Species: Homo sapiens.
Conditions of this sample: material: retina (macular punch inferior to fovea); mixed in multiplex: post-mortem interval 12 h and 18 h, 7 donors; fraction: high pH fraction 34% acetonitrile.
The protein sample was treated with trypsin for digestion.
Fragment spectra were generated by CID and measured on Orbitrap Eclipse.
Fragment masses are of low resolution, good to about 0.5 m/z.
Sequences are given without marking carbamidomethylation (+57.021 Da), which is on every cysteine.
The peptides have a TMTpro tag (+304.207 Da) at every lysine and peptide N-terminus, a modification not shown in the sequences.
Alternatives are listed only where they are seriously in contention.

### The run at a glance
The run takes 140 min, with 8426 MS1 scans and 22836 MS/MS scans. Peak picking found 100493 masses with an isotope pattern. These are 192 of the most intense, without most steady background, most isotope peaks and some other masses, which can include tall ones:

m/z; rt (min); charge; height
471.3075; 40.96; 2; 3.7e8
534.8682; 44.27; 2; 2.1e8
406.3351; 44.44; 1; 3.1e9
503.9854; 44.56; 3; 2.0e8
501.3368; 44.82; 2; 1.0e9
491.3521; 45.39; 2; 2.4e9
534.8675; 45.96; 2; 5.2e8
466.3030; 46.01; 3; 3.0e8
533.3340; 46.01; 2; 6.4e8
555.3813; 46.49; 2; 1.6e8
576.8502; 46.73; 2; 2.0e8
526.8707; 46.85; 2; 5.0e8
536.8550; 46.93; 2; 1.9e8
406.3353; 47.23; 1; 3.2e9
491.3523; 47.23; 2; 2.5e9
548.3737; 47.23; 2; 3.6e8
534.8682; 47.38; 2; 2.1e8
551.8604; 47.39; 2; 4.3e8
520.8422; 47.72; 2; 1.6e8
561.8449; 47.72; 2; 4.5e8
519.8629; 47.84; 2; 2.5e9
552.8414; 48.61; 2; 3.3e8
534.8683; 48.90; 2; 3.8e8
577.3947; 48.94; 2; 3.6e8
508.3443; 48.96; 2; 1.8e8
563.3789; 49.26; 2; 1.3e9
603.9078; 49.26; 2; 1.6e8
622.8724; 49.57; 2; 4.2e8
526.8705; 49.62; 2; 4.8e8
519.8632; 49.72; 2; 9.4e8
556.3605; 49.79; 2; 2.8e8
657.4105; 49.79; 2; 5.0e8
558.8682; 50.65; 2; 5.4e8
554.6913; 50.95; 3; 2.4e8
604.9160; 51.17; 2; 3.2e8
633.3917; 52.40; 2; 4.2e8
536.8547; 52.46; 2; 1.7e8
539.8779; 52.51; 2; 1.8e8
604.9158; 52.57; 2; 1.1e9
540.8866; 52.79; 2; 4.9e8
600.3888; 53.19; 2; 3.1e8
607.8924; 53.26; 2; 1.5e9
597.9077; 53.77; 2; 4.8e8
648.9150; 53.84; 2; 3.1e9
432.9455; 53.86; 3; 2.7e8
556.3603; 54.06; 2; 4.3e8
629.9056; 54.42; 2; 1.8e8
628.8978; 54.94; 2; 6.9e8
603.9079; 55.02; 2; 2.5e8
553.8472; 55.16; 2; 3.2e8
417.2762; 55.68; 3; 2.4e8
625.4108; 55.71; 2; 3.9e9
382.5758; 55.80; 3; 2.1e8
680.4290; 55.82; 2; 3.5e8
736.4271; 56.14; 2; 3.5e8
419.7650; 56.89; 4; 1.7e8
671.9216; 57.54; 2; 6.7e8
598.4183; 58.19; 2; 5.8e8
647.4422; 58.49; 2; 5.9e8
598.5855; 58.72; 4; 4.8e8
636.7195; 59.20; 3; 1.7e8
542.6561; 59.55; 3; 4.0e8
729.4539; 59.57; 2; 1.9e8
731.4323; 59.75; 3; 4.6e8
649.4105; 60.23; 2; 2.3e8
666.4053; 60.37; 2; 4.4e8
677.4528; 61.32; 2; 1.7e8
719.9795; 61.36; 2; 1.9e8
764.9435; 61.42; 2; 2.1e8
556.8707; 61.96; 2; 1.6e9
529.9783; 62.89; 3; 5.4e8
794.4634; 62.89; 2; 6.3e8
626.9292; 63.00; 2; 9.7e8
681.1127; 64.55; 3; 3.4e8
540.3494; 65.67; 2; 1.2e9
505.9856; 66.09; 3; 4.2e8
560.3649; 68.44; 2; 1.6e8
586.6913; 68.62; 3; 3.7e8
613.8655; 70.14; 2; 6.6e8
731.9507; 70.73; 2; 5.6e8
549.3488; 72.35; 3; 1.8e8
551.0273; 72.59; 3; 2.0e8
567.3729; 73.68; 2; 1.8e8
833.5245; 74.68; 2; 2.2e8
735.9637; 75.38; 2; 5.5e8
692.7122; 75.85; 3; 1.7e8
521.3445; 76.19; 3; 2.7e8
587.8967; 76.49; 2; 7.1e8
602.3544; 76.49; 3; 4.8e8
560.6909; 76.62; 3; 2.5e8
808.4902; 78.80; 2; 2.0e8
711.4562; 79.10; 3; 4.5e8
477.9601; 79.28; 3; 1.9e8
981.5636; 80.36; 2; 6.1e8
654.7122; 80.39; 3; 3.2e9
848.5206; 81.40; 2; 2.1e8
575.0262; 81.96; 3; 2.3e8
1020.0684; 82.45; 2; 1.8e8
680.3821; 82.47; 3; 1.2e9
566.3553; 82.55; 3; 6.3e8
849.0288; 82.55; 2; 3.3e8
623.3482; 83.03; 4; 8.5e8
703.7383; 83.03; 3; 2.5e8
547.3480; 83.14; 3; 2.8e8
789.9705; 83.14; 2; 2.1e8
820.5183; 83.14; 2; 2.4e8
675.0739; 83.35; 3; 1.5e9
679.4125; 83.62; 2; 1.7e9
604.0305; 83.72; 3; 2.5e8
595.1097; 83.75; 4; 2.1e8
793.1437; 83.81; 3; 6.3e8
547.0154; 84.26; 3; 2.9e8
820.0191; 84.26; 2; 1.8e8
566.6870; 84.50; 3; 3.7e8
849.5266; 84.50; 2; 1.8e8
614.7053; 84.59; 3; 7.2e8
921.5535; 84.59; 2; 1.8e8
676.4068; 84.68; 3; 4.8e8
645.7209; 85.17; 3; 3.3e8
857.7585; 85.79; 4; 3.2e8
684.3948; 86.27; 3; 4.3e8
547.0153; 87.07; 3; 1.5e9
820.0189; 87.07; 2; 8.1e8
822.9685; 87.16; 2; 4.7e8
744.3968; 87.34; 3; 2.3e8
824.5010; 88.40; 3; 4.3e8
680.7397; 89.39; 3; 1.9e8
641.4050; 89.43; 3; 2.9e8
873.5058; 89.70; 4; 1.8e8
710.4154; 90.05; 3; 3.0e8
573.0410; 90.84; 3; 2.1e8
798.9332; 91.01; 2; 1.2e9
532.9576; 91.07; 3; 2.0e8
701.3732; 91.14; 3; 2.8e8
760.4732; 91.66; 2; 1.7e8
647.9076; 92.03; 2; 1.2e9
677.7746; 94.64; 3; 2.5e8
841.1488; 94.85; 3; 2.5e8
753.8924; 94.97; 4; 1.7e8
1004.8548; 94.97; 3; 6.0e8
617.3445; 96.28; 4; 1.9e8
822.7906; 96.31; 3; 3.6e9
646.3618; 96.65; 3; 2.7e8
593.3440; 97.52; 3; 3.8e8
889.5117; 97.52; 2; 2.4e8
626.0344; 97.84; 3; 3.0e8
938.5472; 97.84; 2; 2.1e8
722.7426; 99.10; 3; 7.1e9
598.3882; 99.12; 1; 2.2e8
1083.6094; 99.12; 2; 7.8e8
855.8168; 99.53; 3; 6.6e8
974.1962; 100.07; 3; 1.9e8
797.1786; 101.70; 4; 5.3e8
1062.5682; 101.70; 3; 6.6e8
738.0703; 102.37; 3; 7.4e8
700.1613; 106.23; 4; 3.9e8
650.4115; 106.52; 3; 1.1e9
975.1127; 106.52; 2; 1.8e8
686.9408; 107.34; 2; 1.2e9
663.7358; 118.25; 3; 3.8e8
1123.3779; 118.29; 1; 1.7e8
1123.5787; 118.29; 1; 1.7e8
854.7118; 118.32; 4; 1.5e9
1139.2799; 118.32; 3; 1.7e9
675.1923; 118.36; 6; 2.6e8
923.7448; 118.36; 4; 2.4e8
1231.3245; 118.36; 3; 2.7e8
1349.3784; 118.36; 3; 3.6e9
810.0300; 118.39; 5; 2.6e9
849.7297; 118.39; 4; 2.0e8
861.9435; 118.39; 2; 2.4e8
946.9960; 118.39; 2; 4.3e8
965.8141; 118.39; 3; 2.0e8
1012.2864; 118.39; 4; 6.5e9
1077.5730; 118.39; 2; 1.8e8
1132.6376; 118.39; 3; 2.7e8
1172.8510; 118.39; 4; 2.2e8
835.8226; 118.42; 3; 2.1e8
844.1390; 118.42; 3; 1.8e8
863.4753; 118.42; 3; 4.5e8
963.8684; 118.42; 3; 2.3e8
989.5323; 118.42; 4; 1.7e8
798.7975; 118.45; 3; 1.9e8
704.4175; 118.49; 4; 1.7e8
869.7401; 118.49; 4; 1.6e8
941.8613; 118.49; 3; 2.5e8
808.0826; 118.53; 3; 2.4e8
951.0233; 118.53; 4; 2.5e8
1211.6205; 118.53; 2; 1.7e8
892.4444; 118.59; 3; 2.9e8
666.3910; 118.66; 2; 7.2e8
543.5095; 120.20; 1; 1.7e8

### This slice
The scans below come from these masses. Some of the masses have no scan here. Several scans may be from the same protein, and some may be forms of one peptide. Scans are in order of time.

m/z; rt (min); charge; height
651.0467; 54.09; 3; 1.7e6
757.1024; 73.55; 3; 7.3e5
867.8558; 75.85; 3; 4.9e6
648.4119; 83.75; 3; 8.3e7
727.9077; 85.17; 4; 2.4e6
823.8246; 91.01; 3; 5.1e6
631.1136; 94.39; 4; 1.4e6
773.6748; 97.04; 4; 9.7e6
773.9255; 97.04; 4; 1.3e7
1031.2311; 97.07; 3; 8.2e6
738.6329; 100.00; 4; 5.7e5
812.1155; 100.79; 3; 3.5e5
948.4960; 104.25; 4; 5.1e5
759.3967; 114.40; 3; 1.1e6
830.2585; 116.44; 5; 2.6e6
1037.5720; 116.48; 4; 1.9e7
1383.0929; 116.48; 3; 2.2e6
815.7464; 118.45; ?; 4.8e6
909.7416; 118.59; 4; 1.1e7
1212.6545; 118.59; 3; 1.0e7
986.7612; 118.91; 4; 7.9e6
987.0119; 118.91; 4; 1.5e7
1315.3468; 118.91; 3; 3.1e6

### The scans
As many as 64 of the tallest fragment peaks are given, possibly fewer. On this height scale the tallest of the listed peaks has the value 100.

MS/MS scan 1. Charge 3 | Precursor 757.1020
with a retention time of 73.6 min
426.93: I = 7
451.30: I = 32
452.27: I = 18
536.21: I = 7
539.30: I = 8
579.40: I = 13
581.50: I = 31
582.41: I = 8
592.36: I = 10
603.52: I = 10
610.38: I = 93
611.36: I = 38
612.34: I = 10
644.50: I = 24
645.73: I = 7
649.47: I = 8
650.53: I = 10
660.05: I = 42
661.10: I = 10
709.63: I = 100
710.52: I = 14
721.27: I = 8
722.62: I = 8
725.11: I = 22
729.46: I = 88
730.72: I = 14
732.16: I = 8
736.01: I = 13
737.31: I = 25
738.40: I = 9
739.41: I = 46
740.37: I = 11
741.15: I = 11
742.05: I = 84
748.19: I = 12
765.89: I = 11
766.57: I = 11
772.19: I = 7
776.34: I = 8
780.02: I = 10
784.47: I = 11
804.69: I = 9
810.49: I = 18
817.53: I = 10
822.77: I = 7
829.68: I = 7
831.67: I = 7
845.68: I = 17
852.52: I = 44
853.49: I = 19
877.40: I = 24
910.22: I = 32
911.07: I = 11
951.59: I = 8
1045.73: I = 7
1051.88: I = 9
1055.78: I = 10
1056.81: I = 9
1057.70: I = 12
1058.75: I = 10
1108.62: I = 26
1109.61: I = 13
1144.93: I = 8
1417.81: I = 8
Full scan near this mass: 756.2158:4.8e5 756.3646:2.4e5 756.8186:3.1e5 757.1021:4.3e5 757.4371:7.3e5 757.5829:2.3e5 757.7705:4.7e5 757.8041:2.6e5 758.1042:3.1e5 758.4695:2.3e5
What each peak is: 451.30 [y1], 611.36 [y2], 739.41 [y3], 852.52 [y4], 426.93 [y4^2], 951.59 [y5], 581.50 [y7^2], 1108.62 [b8], 603.52 [b9^2], 660.05 [b10^2], 1417.81 [b11], 709.63 [b11^2], 765.89 [b12^2], 910.22 [b14^2], 612.34 [y2 13C], 740.37 [y3 13C], 853.49 [y4 13C], 1109.61 [b8 13C]
Suggested sequence: LALTTSGCPLVIQCK (prob. 99%)
Protein: Phosphatidylinositol-3,5-bisphosphate 3-phosphatase MTMR6 (MTMR6, Q9Y217)

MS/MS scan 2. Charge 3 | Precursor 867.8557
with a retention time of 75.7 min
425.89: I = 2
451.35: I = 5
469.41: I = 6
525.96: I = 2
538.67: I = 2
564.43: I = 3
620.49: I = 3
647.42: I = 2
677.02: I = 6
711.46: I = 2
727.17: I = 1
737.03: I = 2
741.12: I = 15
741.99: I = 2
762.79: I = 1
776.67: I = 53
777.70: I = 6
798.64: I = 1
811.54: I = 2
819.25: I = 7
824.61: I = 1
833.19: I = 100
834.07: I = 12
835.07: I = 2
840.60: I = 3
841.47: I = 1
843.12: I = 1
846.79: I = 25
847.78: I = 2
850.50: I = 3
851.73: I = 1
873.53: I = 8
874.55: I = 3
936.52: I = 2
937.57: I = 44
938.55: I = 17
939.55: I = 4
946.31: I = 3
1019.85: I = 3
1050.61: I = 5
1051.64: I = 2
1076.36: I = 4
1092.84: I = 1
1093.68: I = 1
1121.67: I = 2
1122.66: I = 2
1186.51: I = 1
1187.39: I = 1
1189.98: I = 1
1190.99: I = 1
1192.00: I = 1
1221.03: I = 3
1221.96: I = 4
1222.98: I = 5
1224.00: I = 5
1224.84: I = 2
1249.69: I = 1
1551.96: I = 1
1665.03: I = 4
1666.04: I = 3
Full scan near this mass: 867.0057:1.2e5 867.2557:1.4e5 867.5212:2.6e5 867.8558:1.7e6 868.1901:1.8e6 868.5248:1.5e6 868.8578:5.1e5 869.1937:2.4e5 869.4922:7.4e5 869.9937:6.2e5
What each peak is: 451.35 [y1], 564.43 [y2], 711.46 [y3], 840.60 [y4], 937.57 [y5], 469.41 [y5^2], 1050.61 [y6], 1121.67 [y7], 1249.69 [y8], 850.50 [b2], 620.49 [b5^2], 677.02 [b6^2], 741.12 [b7^2], 1551.96 [b8], 776.67 [b8^2], 1665.03 [b9], 833.19 [b9^2], 946.31 [b11^2], 1019.85 [b12^2], 1076.36 [b13^2], 841.47 [y4 13C], 938.55 [y5 13C], 1051.64 [y6 13C], 1122.66 [y7 13C], 1666.04 [b9 13C]
Suggested sequence: LKPEYLQALPEM(ox)LK (prob. 99%)
Protein: Glutathione S-transferase Mu 2 (GSTM2, P28161)

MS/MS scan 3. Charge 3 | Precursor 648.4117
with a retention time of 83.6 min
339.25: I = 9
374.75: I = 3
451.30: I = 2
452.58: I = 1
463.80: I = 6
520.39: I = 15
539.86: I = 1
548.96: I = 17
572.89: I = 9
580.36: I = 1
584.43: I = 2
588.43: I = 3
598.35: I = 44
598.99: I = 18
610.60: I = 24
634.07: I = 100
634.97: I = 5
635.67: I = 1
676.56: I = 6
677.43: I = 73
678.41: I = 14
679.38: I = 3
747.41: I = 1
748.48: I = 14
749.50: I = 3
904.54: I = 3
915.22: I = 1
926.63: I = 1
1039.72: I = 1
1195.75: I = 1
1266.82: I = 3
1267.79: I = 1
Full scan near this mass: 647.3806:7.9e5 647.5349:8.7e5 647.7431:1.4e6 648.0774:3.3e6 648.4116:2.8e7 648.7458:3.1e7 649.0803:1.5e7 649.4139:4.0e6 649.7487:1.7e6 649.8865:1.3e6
What each peak is: 451.30 [y1], 580.36 [y2], 677.43 [y3], 339.25 [y3^2], 748.48 [y4], 374.75 [y4^2], 904.54 [y6], 588.43 [b3], 926.63 [b6], 463.80 [b6^2], 1039.72 [b7], 520.39 [b7^2], 548.96 [b8^2], 1195.75 [b9], 598.35 [b9^2], 1266.82 [b10], 634.07 [b10^2], 749.50 [y4 13C], 1267.79 [b10 13C]
Suggested sequence: GLLPQLLGVAPEK (prob. 60%) / GLIPQLIGVAPEK (prob. 35%)
These differ only by I and L, which have the same mass.
Protein: Electrogenic aspartate/glutamate antiporter SLC25A13, mitochondrial (SLC25A13, Q9UJS0) (or a close relative)

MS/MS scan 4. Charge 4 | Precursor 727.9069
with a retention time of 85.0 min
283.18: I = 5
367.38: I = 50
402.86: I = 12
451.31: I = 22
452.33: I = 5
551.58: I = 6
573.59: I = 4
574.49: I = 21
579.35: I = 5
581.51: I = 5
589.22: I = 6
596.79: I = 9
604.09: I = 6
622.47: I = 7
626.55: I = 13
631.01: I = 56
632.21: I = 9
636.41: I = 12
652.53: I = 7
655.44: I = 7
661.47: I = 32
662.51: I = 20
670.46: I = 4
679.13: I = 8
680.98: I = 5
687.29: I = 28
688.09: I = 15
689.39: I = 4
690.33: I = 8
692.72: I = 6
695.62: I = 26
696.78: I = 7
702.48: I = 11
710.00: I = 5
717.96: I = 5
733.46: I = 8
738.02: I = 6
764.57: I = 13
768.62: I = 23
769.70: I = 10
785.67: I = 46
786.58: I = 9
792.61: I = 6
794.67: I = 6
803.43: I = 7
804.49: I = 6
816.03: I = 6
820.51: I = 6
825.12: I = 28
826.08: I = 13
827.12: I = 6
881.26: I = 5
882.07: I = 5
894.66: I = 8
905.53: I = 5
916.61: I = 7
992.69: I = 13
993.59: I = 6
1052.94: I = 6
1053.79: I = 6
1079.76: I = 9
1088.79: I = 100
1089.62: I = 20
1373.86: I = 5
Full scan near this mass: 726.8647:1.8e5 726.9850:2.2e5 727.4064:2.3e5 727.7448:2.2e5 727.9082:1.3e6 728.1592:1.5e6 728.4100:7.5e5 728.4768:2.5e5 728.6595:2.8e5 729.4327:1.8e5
What each peak is: 451.31 [y1], 579.35 [y2], 636.41 [y3], 733.46 [y4], 367.38 [y4^2], 402.86 [y5^2], 581.51 [y8^2], 661.47 [y9^2], 717.96 [y10^2], 768.62 [y11^2], 825.12 [y12^2], 792.61 [b5], 905.53 [b6], 574.49 [b8^2], 631.01 [b9^2], 1373.86 [b10], 738.02 [b11^2], 794.67 [b12^2], 1088.79 [b17^2], 816.03 [y12-18^2], 785.67 [b12-18^2], 1079.76 [b17-18^2], 687.29 [b10^2 or b4-18], 452.33 [y1 13C]
Suggested sequence: AVTESINQLITLCTQQAPGQK (prob. 99%)
Protein: Talin-2 (TLN2, Q9Y4G6)

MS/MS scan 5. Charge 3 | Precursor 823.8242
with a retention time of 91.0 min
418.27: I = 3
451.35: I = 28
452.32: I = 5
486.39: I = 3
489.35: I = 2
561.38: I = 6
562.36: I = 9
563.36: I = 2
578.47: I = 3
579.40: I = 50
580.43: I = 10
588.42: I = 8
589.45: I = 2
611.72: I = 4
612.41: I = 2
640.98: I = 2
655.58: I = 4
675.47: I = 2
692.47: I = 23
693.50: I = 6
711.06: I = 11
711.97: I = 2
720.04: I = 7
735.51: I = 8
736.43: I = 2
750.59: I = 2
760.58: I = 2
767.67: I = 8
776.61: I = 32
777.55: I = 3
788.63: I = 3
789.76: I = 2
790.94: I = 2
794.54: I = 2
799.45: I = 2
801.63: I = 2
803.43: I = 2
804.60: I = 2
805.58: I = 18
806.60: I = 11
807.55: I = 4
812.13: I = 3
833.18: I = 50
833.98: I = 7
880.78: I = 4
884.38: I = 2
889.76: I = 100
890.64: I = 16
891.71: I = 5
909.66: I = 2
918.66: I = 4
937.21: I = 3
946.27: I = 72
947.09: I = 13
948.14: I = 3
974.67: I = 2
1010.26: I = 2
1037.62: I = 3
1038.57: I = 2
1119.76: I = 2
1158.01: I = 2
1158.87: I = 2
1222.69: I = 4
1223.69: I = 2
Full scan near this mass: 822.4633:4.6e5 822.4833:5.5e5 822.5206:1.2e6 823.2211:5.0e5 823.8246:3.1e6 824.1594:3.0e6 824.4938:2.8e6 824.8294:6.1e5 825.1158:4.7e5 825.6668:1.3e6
What each peak is: 451.35 [y1], 579.40 [y2], 692.47 [y3], 805.58 [y4], 918.66 [y5], 418.27 [b1], 489.35 [b2], 588.42 [b3], 735.51 [b4], 909.66 [b6], 1037.62 [b7], 1222.69 [b9], 776.61 [b12^2], 833.18 [b13^2], 889.76 [b14^2], 946.27 [b15^2], 561.38 [y2-18], 562.36 [y2-17], 675.47 [y3-17], 711.06 [b11-18^2], 452.32 [y1 13C], 563.36 [y2-17 13C], 580.43 [y2 13C], 589.45 [b3 13C], 693.50 [y3 13C], 736.43 [b4 13C], 806.60 [y4 13C], 1038.57 [b7 13C], 1223.69 [b9 13C]
Suggested sequence: LAVFSSQGQSELILLQK (prob. 99%)
Protein: eIF5-mimic protein 1 (BZW2, Q9Y6E2)

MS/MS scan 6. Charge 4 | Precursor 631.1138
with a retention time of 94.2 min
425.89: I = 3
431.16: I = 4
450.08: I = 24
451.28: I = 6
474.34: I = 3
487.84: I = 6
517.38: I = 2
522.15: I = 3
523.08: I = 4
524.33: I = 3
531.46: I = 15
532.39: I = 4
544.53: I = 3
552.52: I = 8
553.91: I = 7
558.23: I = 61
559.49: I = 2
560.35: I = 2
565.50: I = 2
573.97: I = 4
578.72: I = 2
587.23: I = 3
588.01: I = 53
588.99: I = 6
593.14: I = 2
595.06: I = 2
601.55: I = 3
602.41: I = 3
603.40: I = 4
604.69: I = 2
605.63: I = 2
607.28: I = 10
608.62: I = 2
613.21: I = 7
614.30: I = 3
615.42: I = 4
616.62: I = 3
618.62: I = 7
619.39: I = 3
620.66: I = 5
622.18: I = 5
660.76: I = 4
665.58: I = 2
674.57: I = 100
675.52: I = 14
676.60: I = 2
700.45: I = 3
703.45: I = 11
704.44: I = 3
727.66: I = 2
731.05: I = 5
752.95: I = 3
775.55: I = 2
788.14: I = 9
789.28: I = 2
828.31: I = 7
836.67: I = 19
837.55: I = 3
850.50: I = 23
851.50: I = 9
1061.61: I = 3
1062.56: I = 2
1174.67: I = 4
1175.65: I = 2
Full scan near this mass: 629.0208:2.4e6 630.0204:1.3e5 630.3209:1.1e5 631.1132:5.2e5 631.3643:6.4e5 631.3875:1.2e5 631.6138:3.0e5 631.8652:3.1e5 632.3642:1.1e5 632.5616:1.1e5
What each peak is: 674.57 [y9^2], 450.08 [y9^3], 731.05 [y10^2], 788.14 [y11^2], 836.67 [y12^2], 558.23 [y12^3], 607.28 [y13^3], 703.45 [b4], 850.50 [b5], 1061.61 [b7], 531.46 [b7^2], 1174.67 [b8], 588.01 [b8^2], 560.35 [a3], 704.44 [b4 13C], 851.50 [b5 13C], 1062.56 [b7 13C], 1175.65 [b8 13C]
Suggested sequence: LGLDFPNLPYLIDGTHK (prob. 99%)
Protein: Glutathione S-transferase Mu 2 (GSTM2, P28161)

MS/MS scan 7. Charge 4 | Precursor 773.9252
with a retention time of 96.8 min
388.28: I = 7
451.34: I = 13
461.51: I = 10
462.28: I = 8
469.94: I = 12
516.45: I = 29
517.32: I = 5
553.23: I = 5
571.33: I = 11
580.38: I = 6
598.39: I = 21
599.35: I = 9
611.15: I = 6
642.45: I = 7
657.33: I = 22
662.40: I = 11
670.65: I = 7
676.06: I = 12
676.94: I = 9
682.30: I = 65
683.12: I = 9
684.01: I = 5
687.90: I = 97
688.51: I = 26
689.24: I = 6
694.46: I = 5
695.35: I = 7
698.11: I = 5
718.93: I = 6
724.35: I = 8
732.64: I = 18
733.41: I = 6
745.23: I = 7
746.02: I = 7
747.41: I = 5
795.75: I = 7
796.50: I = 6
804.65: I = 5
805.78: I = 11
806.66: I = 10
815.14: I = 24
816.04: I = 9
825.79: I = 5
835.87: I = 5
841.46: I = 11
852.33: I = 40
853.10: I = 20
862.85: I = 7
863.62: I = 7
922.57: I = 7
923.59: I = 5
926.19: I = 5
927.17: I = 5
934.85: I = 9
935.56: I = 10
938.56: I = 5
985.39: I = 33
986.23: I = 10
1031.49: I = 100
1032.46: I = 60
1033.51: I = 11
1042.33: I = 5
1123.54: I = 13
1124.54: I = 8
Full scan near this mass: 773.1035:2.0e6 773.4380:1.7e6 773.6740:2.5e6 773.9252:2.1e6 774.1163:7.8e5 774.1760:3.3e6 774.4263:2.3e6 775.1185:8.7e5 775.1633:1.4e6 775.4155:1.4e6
What each peak is: 571.33 [y5], 642.45 [y6], 1031.49 [y9], 516.45 [y9^2], 985.39 [y14^2], 657.33 [y14^3], 662.40 [b3], 922.57 [b5], 1123.54 [b7], 815.14 [b11^2], 747.41 [a4], 732.64 [y10^2 or b10-18^2], 923.59 [b5 13C], 1032.46 [y9 13C], 1124.54 [b7 13C]
Suggested sequence: DLELFSNPFNFKPEYAPISVR selected as M+1 (prob. 98%)
Protein: EPM2A-interacting protein 1 (EPM2AIP1, Q7L775)

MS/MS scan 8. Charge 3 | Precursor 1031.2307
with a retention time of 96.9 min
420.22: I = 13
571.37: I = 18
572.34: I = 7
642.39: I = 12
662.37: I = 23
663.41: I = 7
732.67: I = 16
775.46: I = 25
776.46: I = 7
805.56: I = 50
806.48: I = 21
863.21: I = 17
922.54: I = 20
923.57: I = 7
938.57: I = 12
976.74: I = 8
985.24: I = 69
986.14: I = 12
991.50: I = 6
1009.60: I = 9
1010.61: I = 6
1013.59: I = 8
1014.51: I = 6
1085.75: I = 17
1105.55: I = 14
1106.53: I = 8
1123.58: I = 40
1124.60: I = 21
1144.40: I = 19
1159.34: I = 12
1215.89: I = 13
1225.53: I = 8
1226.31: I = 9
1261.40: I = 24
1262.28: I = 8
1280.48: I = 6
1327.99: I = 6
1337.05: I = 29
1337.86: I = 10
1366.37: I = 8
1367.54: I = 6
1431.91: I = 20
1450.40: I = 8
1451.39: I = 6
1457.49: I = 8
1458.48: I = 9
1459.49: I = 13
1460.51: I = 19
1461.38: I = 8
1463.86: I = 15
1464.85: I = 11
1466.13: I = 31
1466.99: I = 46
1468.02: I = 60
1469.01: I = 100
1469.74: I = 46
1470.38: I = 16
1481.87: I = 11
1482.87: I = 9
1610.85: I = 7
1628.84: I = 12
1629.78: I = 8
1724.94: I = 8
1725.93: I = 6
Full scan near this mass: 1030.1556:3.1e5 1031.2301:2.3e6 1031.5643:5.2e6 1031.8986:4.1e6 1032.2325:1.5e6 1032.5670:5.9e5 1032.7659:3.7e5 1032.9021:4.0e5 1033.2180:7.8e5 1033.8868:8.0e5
What each peak is: 571.37 [y5], 642.39 [y6], 805.56 [y7], 1463.86 [y10], 1724.94 [y12], 863.21 [y12^2], 985.24 [y14^2], 1085.75 [y16^2], 1159.34 [y17^2], 1215.89 [y18^2], 1280.48 [y19^2], 1337.05 [y20^2], 420.22 [b1], 662.37 [b3], 775.46 [b4], 922.54 [b5], 1009.60 [b6], 1123.58 [b7], 1481.87 [b10], 1628.84 [b11], 1144.40 [b14^2], 1225.53 [b15^2], 1261.40 [b16^2], 1366.37 [b18^2], 1459.49 [b20^2], 1013.59 [y9-18], 991.50 [b6-18], 1105.55 [b7-18], 1450.40 [b20-18^2], 732.67 [y10^2 or b10-18^2], 572.34 [y5 13C], 663.41 [b3 13C], 776.46 [b4 13C], 806.48 [y7 13C], 923.57 [b5 13C], 1010.61 [b6 13C], 1124.60 [b7 13C], 1464.85 [y10 13C], 1482.87 [b10 13C], 1629.78 [b11 13C], 1725.93 [y12 13C]
Suggested sequence: DLELFSNPFNFKPEYAPISVR (prob. 99%)
Protein: EPM2A-interacting protein 1 (EPM2AIP1, Q7L775)

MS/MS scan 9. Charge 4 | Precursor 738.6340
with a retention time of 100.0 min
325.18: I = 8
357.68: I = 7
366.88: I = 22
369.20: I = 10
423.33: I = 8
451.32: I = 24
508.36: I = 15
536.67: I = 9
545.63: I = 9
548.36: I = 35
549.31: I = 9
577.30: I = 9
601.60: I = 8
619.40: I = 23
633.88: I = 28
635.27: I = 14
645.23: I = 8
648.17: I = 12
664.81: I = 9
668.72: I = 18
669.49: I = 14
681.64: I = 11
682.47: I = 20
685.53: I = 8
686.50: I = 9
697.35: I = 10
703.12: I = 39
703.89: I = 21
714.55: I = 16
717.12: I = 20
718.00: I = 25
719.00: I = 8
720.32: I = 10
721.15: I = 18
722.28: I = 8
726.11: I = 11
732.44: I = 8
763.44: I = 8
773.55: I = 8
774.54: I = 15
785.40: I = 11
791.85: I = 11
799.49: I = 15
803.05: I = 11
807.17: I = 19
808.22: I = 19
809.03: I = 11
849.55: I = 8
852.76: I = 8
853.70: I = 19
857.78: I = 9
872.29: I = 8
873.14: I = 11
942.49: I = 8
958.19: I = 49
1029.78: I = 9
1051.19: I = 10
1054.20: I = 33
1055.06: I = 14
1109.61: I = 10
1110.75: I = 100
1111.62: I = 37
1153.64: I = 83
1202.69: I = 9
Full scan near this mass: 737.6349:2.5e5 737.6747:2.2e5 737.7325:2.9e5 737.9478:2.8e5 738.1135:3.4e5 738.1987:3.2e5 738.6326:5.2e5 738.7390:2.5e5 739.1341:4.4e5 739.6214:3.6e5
What each peak is: 451.32 [y1], 548.36 [y2], 635.27 [y3], 732.44 [y4], 366.88 [y4^2], 423.33 [y5^2], 685.53 [y9^2], 785.40 [b4], 791.85 [b11^2], 872.29 [b12^2], 1054.20 [b15^2], 1202.69 [b18^2], 1110.75 [y7 or b16^2], 549.31 [y2 13C]
Suggested sequence: FFGEFTGFVDMCVQHIPSPK (prob. 99%)
Protein: 116 kDa U5 small nuclear ribonucleoprotein component (EFTUD2, Q15029)

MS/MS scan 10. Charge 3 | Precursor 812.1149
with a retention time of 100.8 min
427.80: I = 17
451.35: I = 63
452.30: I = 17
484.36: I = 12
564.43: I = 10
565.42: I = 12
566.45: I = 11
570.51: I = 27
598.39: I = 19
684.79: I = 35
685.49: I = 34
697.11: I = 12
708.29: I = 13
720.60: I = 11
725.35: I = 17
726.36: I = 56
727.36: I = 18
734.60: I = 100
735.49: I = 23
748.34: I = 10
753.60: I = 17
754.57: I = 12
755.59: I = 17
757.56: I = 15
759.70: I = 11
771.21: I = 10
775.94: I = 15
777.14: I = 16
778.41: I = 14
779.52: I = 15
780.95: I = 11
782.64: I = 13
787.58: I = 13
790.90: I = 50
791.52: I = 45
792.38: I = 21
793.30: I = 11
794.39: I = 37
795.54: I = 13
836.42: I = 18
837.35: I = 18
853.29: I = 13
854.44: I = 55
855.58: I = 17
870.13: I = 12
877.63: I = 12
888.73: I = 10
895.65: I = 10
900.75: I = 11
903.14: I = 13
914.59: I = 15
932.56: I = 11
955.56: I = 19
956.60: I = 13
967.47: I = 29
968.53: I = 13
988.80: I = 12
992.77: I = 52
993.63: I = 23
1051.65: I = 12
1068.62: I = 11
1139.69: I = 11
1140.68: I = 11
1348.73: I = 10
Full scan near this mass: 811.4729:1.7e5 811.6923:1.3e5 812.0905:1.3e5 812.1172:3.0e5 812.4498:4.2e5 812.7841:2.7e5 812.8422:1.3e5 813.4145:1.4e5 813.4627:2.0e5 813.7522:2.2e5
What each peak is: 451.35 [y1], 725.35 [y3], 854.44 [y4], 427.80 [y4^2], 967.47 [y5], 484.36 [y5^2], 895.65 [y12^2], 955.56 [b5], 1068.62 [b6], 1139.69 [b7], 570.51 [b7^2], 684.79 [b9^2], 734.60 [b10^2], 790.90 [b11^2], 992.77 [b14^2], 836.42 [y4-18], 452.30 [y1 13C], 956.60 [b5 13C], 968.53 [y5 13C]
Suggested sequence: LNLFYLANDVIQ(deam)NCK (prob. 60%) / LNLFYLANDVIQN(deam)CK (prob. 40%)
Positional isomers that this scan does not fully resolve.
Protein: Regulation of nuclear pre-mRNA domain-containing protein 2 (RPRD2, Q5VT52)

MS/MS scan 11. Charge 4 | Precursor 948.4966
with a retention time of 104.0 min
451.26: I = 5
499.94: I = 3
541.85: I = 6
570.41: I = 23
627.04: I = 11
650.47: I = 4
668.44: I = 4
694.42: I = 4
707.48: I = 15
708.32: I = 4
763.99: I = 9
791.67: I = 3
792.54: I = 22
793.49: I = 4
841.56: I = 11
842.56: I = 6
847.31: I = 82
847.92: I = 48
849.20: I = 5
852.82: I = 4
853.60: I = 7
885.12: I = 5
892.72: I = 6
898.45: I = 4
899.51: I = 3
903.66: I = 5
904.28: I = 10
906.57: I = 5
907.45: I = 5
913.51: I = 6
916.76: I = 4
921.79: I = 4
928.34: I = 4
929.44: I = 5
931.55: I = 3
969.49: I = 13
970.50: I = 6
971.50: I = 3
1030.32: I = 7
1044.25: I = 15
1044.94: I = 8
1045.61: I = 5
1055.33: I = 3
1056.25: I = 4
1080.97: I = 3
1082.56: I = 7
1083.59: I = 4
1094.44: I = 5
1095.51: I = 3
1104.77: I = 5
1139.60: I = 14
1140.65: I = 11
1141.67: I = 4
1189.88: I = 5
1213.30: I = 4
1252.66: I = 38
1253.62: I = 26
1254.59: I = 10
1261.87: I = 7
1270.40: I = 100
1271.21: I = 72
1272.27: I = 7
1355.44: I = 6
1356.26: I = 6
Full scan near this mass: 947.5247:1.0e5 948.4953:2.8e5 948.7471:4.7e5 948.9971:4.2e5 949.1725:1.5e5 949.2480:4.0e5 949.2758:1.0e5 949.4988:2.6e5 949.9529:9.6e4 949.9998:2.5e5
What each peak is: 451.26 [y1], 668.44 [y3], 707.48 [y9^2], 763.99 [y10^2], 792.54 [y11^2], 906.57 [y13^2], 1044.25 [y15^2], 1270.40 [y19^2], 847.31 [y19^3], 694.42 [b3], 969.49 [b5], 1082.56 [b6], 1139.60 [b7], 570.41 [b7^2], 1252.66 [b8], 627.04 [b8^2], 1104.77 [b16^2], 1083.59 [b6 13C], 1140.65 [b7 13C], 1253.62 [b8 13C]
Suggested sequence: IYLCDIGIPQQVFQEVGINYHSPFGCK (prob. 99%)
Protein: Enhancer of mRNA-decapping protein 3 (EDC3, Q96F86)

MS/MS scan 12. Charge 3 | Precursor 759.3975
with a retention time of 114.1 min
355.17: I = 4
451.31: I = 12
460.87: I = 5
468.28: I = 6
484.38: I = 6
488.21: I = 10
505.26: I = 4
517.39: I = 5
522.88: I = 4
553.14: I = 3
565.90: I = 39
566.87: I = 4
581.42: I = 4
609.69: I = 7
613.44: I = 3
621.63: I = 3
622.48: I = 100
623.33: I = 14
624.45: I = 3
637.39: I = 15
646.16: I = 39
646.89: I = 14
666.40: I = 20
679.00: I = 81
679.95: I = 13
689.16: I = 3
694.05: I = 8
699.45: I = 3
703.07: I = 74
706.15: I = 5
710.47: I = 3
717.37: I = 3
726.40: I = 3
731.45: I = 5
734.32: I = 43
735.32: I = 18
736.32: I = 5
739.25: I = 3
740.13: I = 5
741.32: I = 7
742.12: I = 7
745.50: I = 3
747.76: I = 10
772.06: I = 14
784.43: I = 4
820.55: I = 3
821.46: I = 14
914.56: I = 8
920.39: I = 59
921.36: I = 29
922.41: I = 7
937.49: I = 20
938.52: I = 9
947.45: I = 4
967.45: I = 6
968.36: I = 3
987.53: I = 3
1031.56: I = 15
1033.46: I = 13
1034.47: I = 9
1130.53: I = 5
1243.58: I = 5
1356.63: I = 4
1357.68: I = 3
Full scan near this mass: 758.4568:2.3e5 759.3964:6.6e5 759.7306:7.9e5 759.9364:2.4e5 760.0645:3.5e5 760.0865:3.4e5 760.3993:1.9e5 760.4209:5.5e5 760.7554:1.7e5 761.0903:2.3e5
What each peak is: 451.31 [y3], 637.39 [y4], 734.32 [y5], 920.39 [y6], 460.87 [y6^2], 1033.46 [y7], 517.39 [y7^2], 505.26 [b2], 739.25 [b4], 967.45 [b6], 1130.53 [b7], 565.90 [b7^2], 1243.58 [b8], 622.48 [b8^2], 1356.63 [b9], 679.00 [b9^2], 772.06 [b10^2], 820.55 [b11^2], 717.37 [y5-17], 613.44 [b8-18^2], 735.32 [y5 13C], 921.36 [y6 13C], 968.36 [b6 13C], 1034.47 [y7 13C], 1357.68 [b9 13C]
Suggested sequence: SISM(ox)IDYLIWPWFER (prob. 99%)
Protein: Glutathione S-transferase omega-1 (GSTO1, P78417)

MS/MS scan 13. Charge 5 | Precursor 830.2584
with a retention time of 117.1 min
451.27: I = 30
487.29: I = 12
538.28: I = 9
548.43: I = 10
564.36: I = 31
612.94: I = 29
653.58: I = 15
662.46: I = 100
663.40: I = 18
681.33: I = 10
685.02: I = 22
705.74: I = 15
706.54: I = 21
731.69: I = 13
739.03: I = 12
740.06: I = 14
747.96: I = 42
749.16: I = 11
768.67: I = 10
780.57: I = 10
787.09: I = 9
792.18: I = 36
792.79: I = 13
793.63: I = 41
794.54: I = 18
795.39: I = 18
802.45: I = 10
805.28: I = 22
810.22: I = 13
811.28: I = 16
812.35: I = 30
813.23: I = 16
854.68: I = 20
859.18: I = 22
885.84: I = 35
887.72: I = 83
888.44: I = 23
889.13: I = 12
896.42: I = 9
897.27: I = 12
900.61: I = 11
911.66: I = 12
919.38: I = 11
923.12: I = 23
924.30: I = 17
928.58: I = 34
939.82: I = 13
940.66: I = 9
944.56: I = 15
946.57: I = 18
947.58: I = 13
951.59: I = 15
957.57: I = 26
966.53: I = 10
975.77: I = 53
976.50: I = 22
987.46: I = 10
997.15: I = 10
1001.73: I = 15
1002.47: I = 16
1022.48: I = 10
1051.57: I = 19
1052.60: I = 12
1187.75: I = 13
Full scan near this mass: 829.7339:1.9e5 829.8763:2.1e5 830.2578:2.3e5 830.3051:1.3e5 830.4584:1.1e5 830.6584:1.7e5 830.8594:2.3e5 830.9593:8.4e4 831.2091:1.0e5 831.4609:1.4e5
What each peak is: 451.27 [y1], 564.36 [y2], 946.57 [y6], 793.63 [y13^2], 887.72 [y15^2], 681.33 [b4], 662.46 [b10^2], 1187.75 [b22^2], 1022.48 [b7-17 or b18-18^2], 947.58 [y6 13C]
Suggested sequence: ASFANEDGQVSPGSLLLAGAIAGMPAASLVTPADVIK (prob. 90%)
Protein: Electrogenic aspartate/glutamate antiporter SLC25A13, mitochondrial (SLC25A13, Q9UJS0)

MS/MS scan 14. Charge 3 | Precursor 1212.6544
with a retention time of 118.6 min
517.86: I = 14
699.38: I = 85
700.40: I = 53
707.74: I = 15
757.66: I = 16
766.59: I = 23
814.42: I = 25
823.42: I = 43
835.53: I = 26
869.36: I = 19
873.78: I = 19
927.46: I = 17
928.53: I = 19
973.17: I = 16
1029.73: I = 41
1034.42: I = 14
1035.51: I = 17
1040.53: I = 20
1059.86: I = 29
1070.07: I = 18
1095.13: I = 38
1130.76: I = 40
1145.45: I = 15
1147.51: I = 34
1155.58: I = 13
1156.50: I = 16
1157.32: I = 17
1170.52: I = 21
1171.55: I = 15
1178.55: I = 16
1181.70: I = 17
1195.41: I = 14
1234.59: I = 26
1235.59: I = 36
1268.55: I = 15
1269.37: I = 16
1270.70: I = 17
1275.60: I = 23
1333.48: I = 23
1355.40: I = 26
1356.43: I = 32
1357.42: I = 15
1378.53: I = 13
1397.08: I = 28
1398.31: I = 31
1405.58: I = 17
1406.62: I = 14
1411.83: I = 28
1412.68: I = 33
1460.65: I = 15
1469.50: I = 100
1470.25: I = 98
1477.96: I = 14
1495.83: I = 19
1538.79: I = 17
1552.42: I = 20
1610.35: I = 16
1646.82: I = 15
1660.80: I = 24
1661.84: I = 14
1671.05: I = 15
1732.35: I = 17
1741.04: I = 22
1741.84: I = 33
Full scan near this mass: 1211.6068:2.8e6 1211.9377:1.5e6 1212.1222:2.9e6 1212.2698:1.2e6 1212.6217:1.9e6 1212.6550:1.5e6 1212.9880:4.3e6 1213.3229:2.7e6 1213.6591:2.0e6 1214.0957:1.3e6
What each peak is: 699.38 [y7], 814.42 [y8], 927.46 [y9], 1040.53 [y10], 1234.59 [y12], 1034.42 [b7], 517.86 [b7^2], 1147.51 [b8], 1275.60 [b9], 823.42 [b12^2], 1355.40 [b22^2], 1411.83 [b23^2], 1469.50 [b24^2], 1610.35 [b27^2], 1660.80 [b28^2]
Suggested sequence: DDISVEALQEQLTSVVQEIGHLIDPIATAAR (prob. 90%)
Protein: Talin-2 (TLN2, Q9Y4G6)

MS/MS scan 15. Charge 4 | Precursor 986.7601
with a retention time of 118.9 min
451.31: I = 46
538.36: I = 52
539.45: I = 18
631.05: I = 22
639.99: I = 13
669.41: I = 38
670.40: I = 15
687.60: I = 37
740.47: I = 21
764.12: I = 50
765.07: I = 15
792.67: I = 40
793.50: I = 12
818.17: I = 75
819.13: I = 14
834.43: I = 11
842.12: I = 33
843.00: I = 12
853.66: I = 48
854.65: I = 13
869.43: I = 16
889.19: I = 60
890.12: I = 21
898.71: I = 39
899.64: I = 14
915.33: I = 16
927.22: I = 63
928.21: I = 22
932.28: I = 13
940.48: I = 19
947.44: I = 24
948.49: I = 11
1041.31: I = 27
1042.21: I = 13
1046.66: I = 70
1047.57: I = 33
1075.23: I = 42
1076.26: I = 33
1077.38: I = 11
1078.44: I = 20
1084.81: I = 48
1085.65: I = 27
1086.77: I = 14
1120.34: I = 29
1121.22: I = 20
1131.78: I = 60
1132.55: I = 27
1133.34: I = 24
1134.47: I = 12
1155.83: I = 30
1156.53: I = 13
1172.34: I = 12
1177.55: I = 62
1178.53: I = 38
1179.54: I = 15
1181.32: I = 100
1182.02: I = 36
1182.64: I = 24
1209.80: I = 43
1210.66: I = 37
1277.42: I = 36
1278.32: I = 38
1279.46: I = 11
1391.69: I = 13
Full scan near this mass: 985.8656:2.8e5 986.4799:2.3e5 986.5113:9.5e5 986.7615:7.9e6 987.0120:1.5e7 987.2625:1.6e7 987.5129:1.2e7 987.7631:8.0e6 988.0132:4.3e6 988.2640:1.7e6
What each peak is: 451.31 [y1], 538.36 [y2], 669.41 [y3], 740.47 [y4], 869.43 [y5], 940.48 [y6], 764.12 [y12^2], 842.12 [y14^2], 898.71 [y15^2], 927.22 [y16^2], 1041.31 [y18^2], 1084.81 [y19^2], 1120.34 [y20^2], 1155.83 [y21^2], 1277.42 [y23^2], 834.43 [b5], 947.44 [b6], 1078.44 [b7], 1177.55 [b8], 639.99 [b9^2], 1391.69 [b10], 1046.66 [b17^2], 1075.23 [b18^2], 1131.78 [b19^2], 1181.32 [b20^2], 1209.80 [b21^2], 1172.34 [b20-18^2], 539.45 [y2 13C], 670.40 [y3 13C], 948.49 [b6 13C], 1178.53 [b8 13C]
Suggested sequence: EAVDDIMVTLNEAASEVGLVGGMVDAIAEAMSK (prob. 99%)
Protein: Talin-2 (TLN2, Q9Y4G6)

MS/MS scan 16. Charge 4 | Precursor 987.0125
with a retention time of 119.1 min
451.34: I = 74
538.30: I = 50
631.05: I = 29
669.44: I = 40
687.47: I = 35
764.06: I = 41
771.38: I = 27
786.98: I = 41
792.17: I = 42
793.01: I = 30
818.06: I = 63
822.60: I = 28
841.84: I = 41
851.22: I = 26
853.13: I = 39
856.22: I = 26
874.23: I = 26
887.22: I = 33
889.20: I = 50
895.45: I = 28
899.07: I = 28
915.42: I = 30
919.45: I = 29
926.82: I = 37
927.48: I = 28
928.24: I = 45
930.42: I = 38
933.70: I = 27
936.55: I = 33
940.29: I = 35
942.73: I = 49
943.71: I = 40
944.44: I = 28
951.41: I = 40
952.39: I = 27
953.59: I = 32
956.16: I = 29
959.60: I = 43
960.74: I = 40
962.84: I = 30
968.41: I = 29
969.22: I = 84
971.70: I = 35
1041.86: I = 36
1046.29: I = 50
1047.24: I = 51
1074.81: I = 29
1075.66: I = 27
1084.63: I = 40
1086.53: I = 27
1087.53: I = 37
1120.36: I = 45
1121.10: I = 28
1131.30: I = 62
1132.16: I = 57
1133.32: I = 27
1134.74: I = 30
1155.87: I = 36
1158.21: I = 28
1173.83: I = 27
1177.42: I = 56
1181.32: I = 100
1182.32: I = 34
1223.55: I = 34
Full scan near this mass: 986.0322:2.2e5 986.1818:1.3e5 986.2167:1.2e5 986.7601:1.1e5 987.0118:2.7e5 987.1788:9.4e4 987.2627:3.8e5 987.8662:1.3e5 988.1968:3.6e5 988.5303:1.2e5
What each peak is: 451.34 [y1], 538.30 [y2], 669.44 [y3], 940.29 [y6], 926.82 [y16^2], 1084.63 [y19^2], 1120.36 [y20^2], 1155.87 [y21^2], 1181.32 [b20^2], 919.45 [a6]
Suggested sequence: EAVDDIMVTLNEAASEVGLVGGMVDAIAEAMSK selected as M+1 (prob. 90%)
Protein: Talin-2 (TLN2, Q9Y4G6)

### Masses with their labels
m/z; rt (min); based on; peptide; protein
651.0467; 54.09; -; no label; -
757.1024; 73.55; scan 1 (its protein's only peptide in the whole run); LALTTSGCPLVIQCK; MTMR6 (rests on one peptide)
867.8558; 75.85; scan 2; LKPEYLQALPEM(ox)LK; GSTM2
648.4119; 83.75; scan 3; GLLPQLLGVAPEK (I or L uncertain); SLC25A13 (or a close relative)
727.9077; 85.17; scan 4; AVTESINQLITLCTQQAPGQK; TLN2
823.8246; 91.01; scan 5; LAVFSSQGQSELILLQK; BZW2
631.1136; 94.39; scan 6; LGLDFPNLPYLIDGTHK; GSTM2
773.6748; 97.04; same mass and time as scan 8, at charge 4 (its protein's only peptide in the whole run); DLELFSNPFNFKPEYAPISVR; EPM2AIP1 (rests on one peptide)
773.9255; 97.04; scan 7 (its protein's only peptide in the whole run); DLELFSNPFNFKPEYAPISVR selected as M+1; EPM2AIP1 (rests on one peptide)
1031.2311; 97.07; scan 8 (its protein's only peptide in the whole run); DLELFSNPFNFKPEYAPISVR; EPM2AIP1 (rests on one peptide)
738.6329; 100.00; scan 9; FFGEFTGFVDMCVQHIPSPK; EFTUD2
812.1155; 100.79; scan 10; LNLFYLANDVIQ(deam)NCK (site uncertain); RPRD2
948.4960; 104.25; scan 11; IYLCDIGIPQQVFQEVGINYHSPFGCK; EDC3
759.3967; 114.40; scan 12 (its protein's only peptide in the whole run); SISM(ox)IDYLIWPWFER; GSTO1 (rests on one peptide)
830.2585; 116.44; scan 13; ASFANEDGQVSPGSLLLAGAIAGMPAASLVTPADVIK; SLC25A13
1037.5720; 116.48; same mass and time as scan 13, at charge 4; ASFANEDGQVSPGSLLLAGAIAGMPAASLVTPADVIK; SLC25A13
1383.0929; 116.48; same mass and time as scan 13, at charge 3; ASFANEDGQVSPGSLLLAGAIAGMPAASLVTPADVIK; SLC25A13
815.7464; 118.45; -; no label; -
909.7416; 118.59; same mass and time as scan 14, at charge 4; DDISVEALQEQLTSVVQEIGHLIDPIATAAR; TLN2
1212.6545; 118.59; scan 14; DDISVEALQEQLTSVVQEIGHLIDPIATAAR; TLN2
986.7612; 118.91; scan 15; EAVDDIMVTLNEAASEVGLVGGMVDAIAEAMSK; TLN2
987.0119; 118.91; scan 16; EAVDDIMVTLNEAASEVGLVGGMVDAIAEAMSK selected as M+1; TLN2
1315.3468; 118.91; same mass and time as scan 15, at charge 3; EAVDDIMVTLNEAASEVGLVGGMVDAIAEAMSK; TLN2

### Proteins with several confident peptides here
- Scans 2 and 6: 2 peptides of Glutathione S-transferase Mu 2 (GSTM2, P28161). These scans cover residues 53-69 and 123-136 of its 218 residues.
- Scans 3 and 13: 2 peptides of Electrogenic aspartate/glutamate antiporter SLC25A13, mitochondrial (SLC25A13, Q9UJS0). These scans cover residues 393-405 and 509-545 of its 675 residues. 1 of the peptides could also come from a close relative.
- Scans 4, 14, 15 and 16: 3 peptides of Talin-2 (TLN2, Q9Y4G6). These scans cover residues 1343-1363, 1693-1723 and 1806-1838 of its 2542 residues.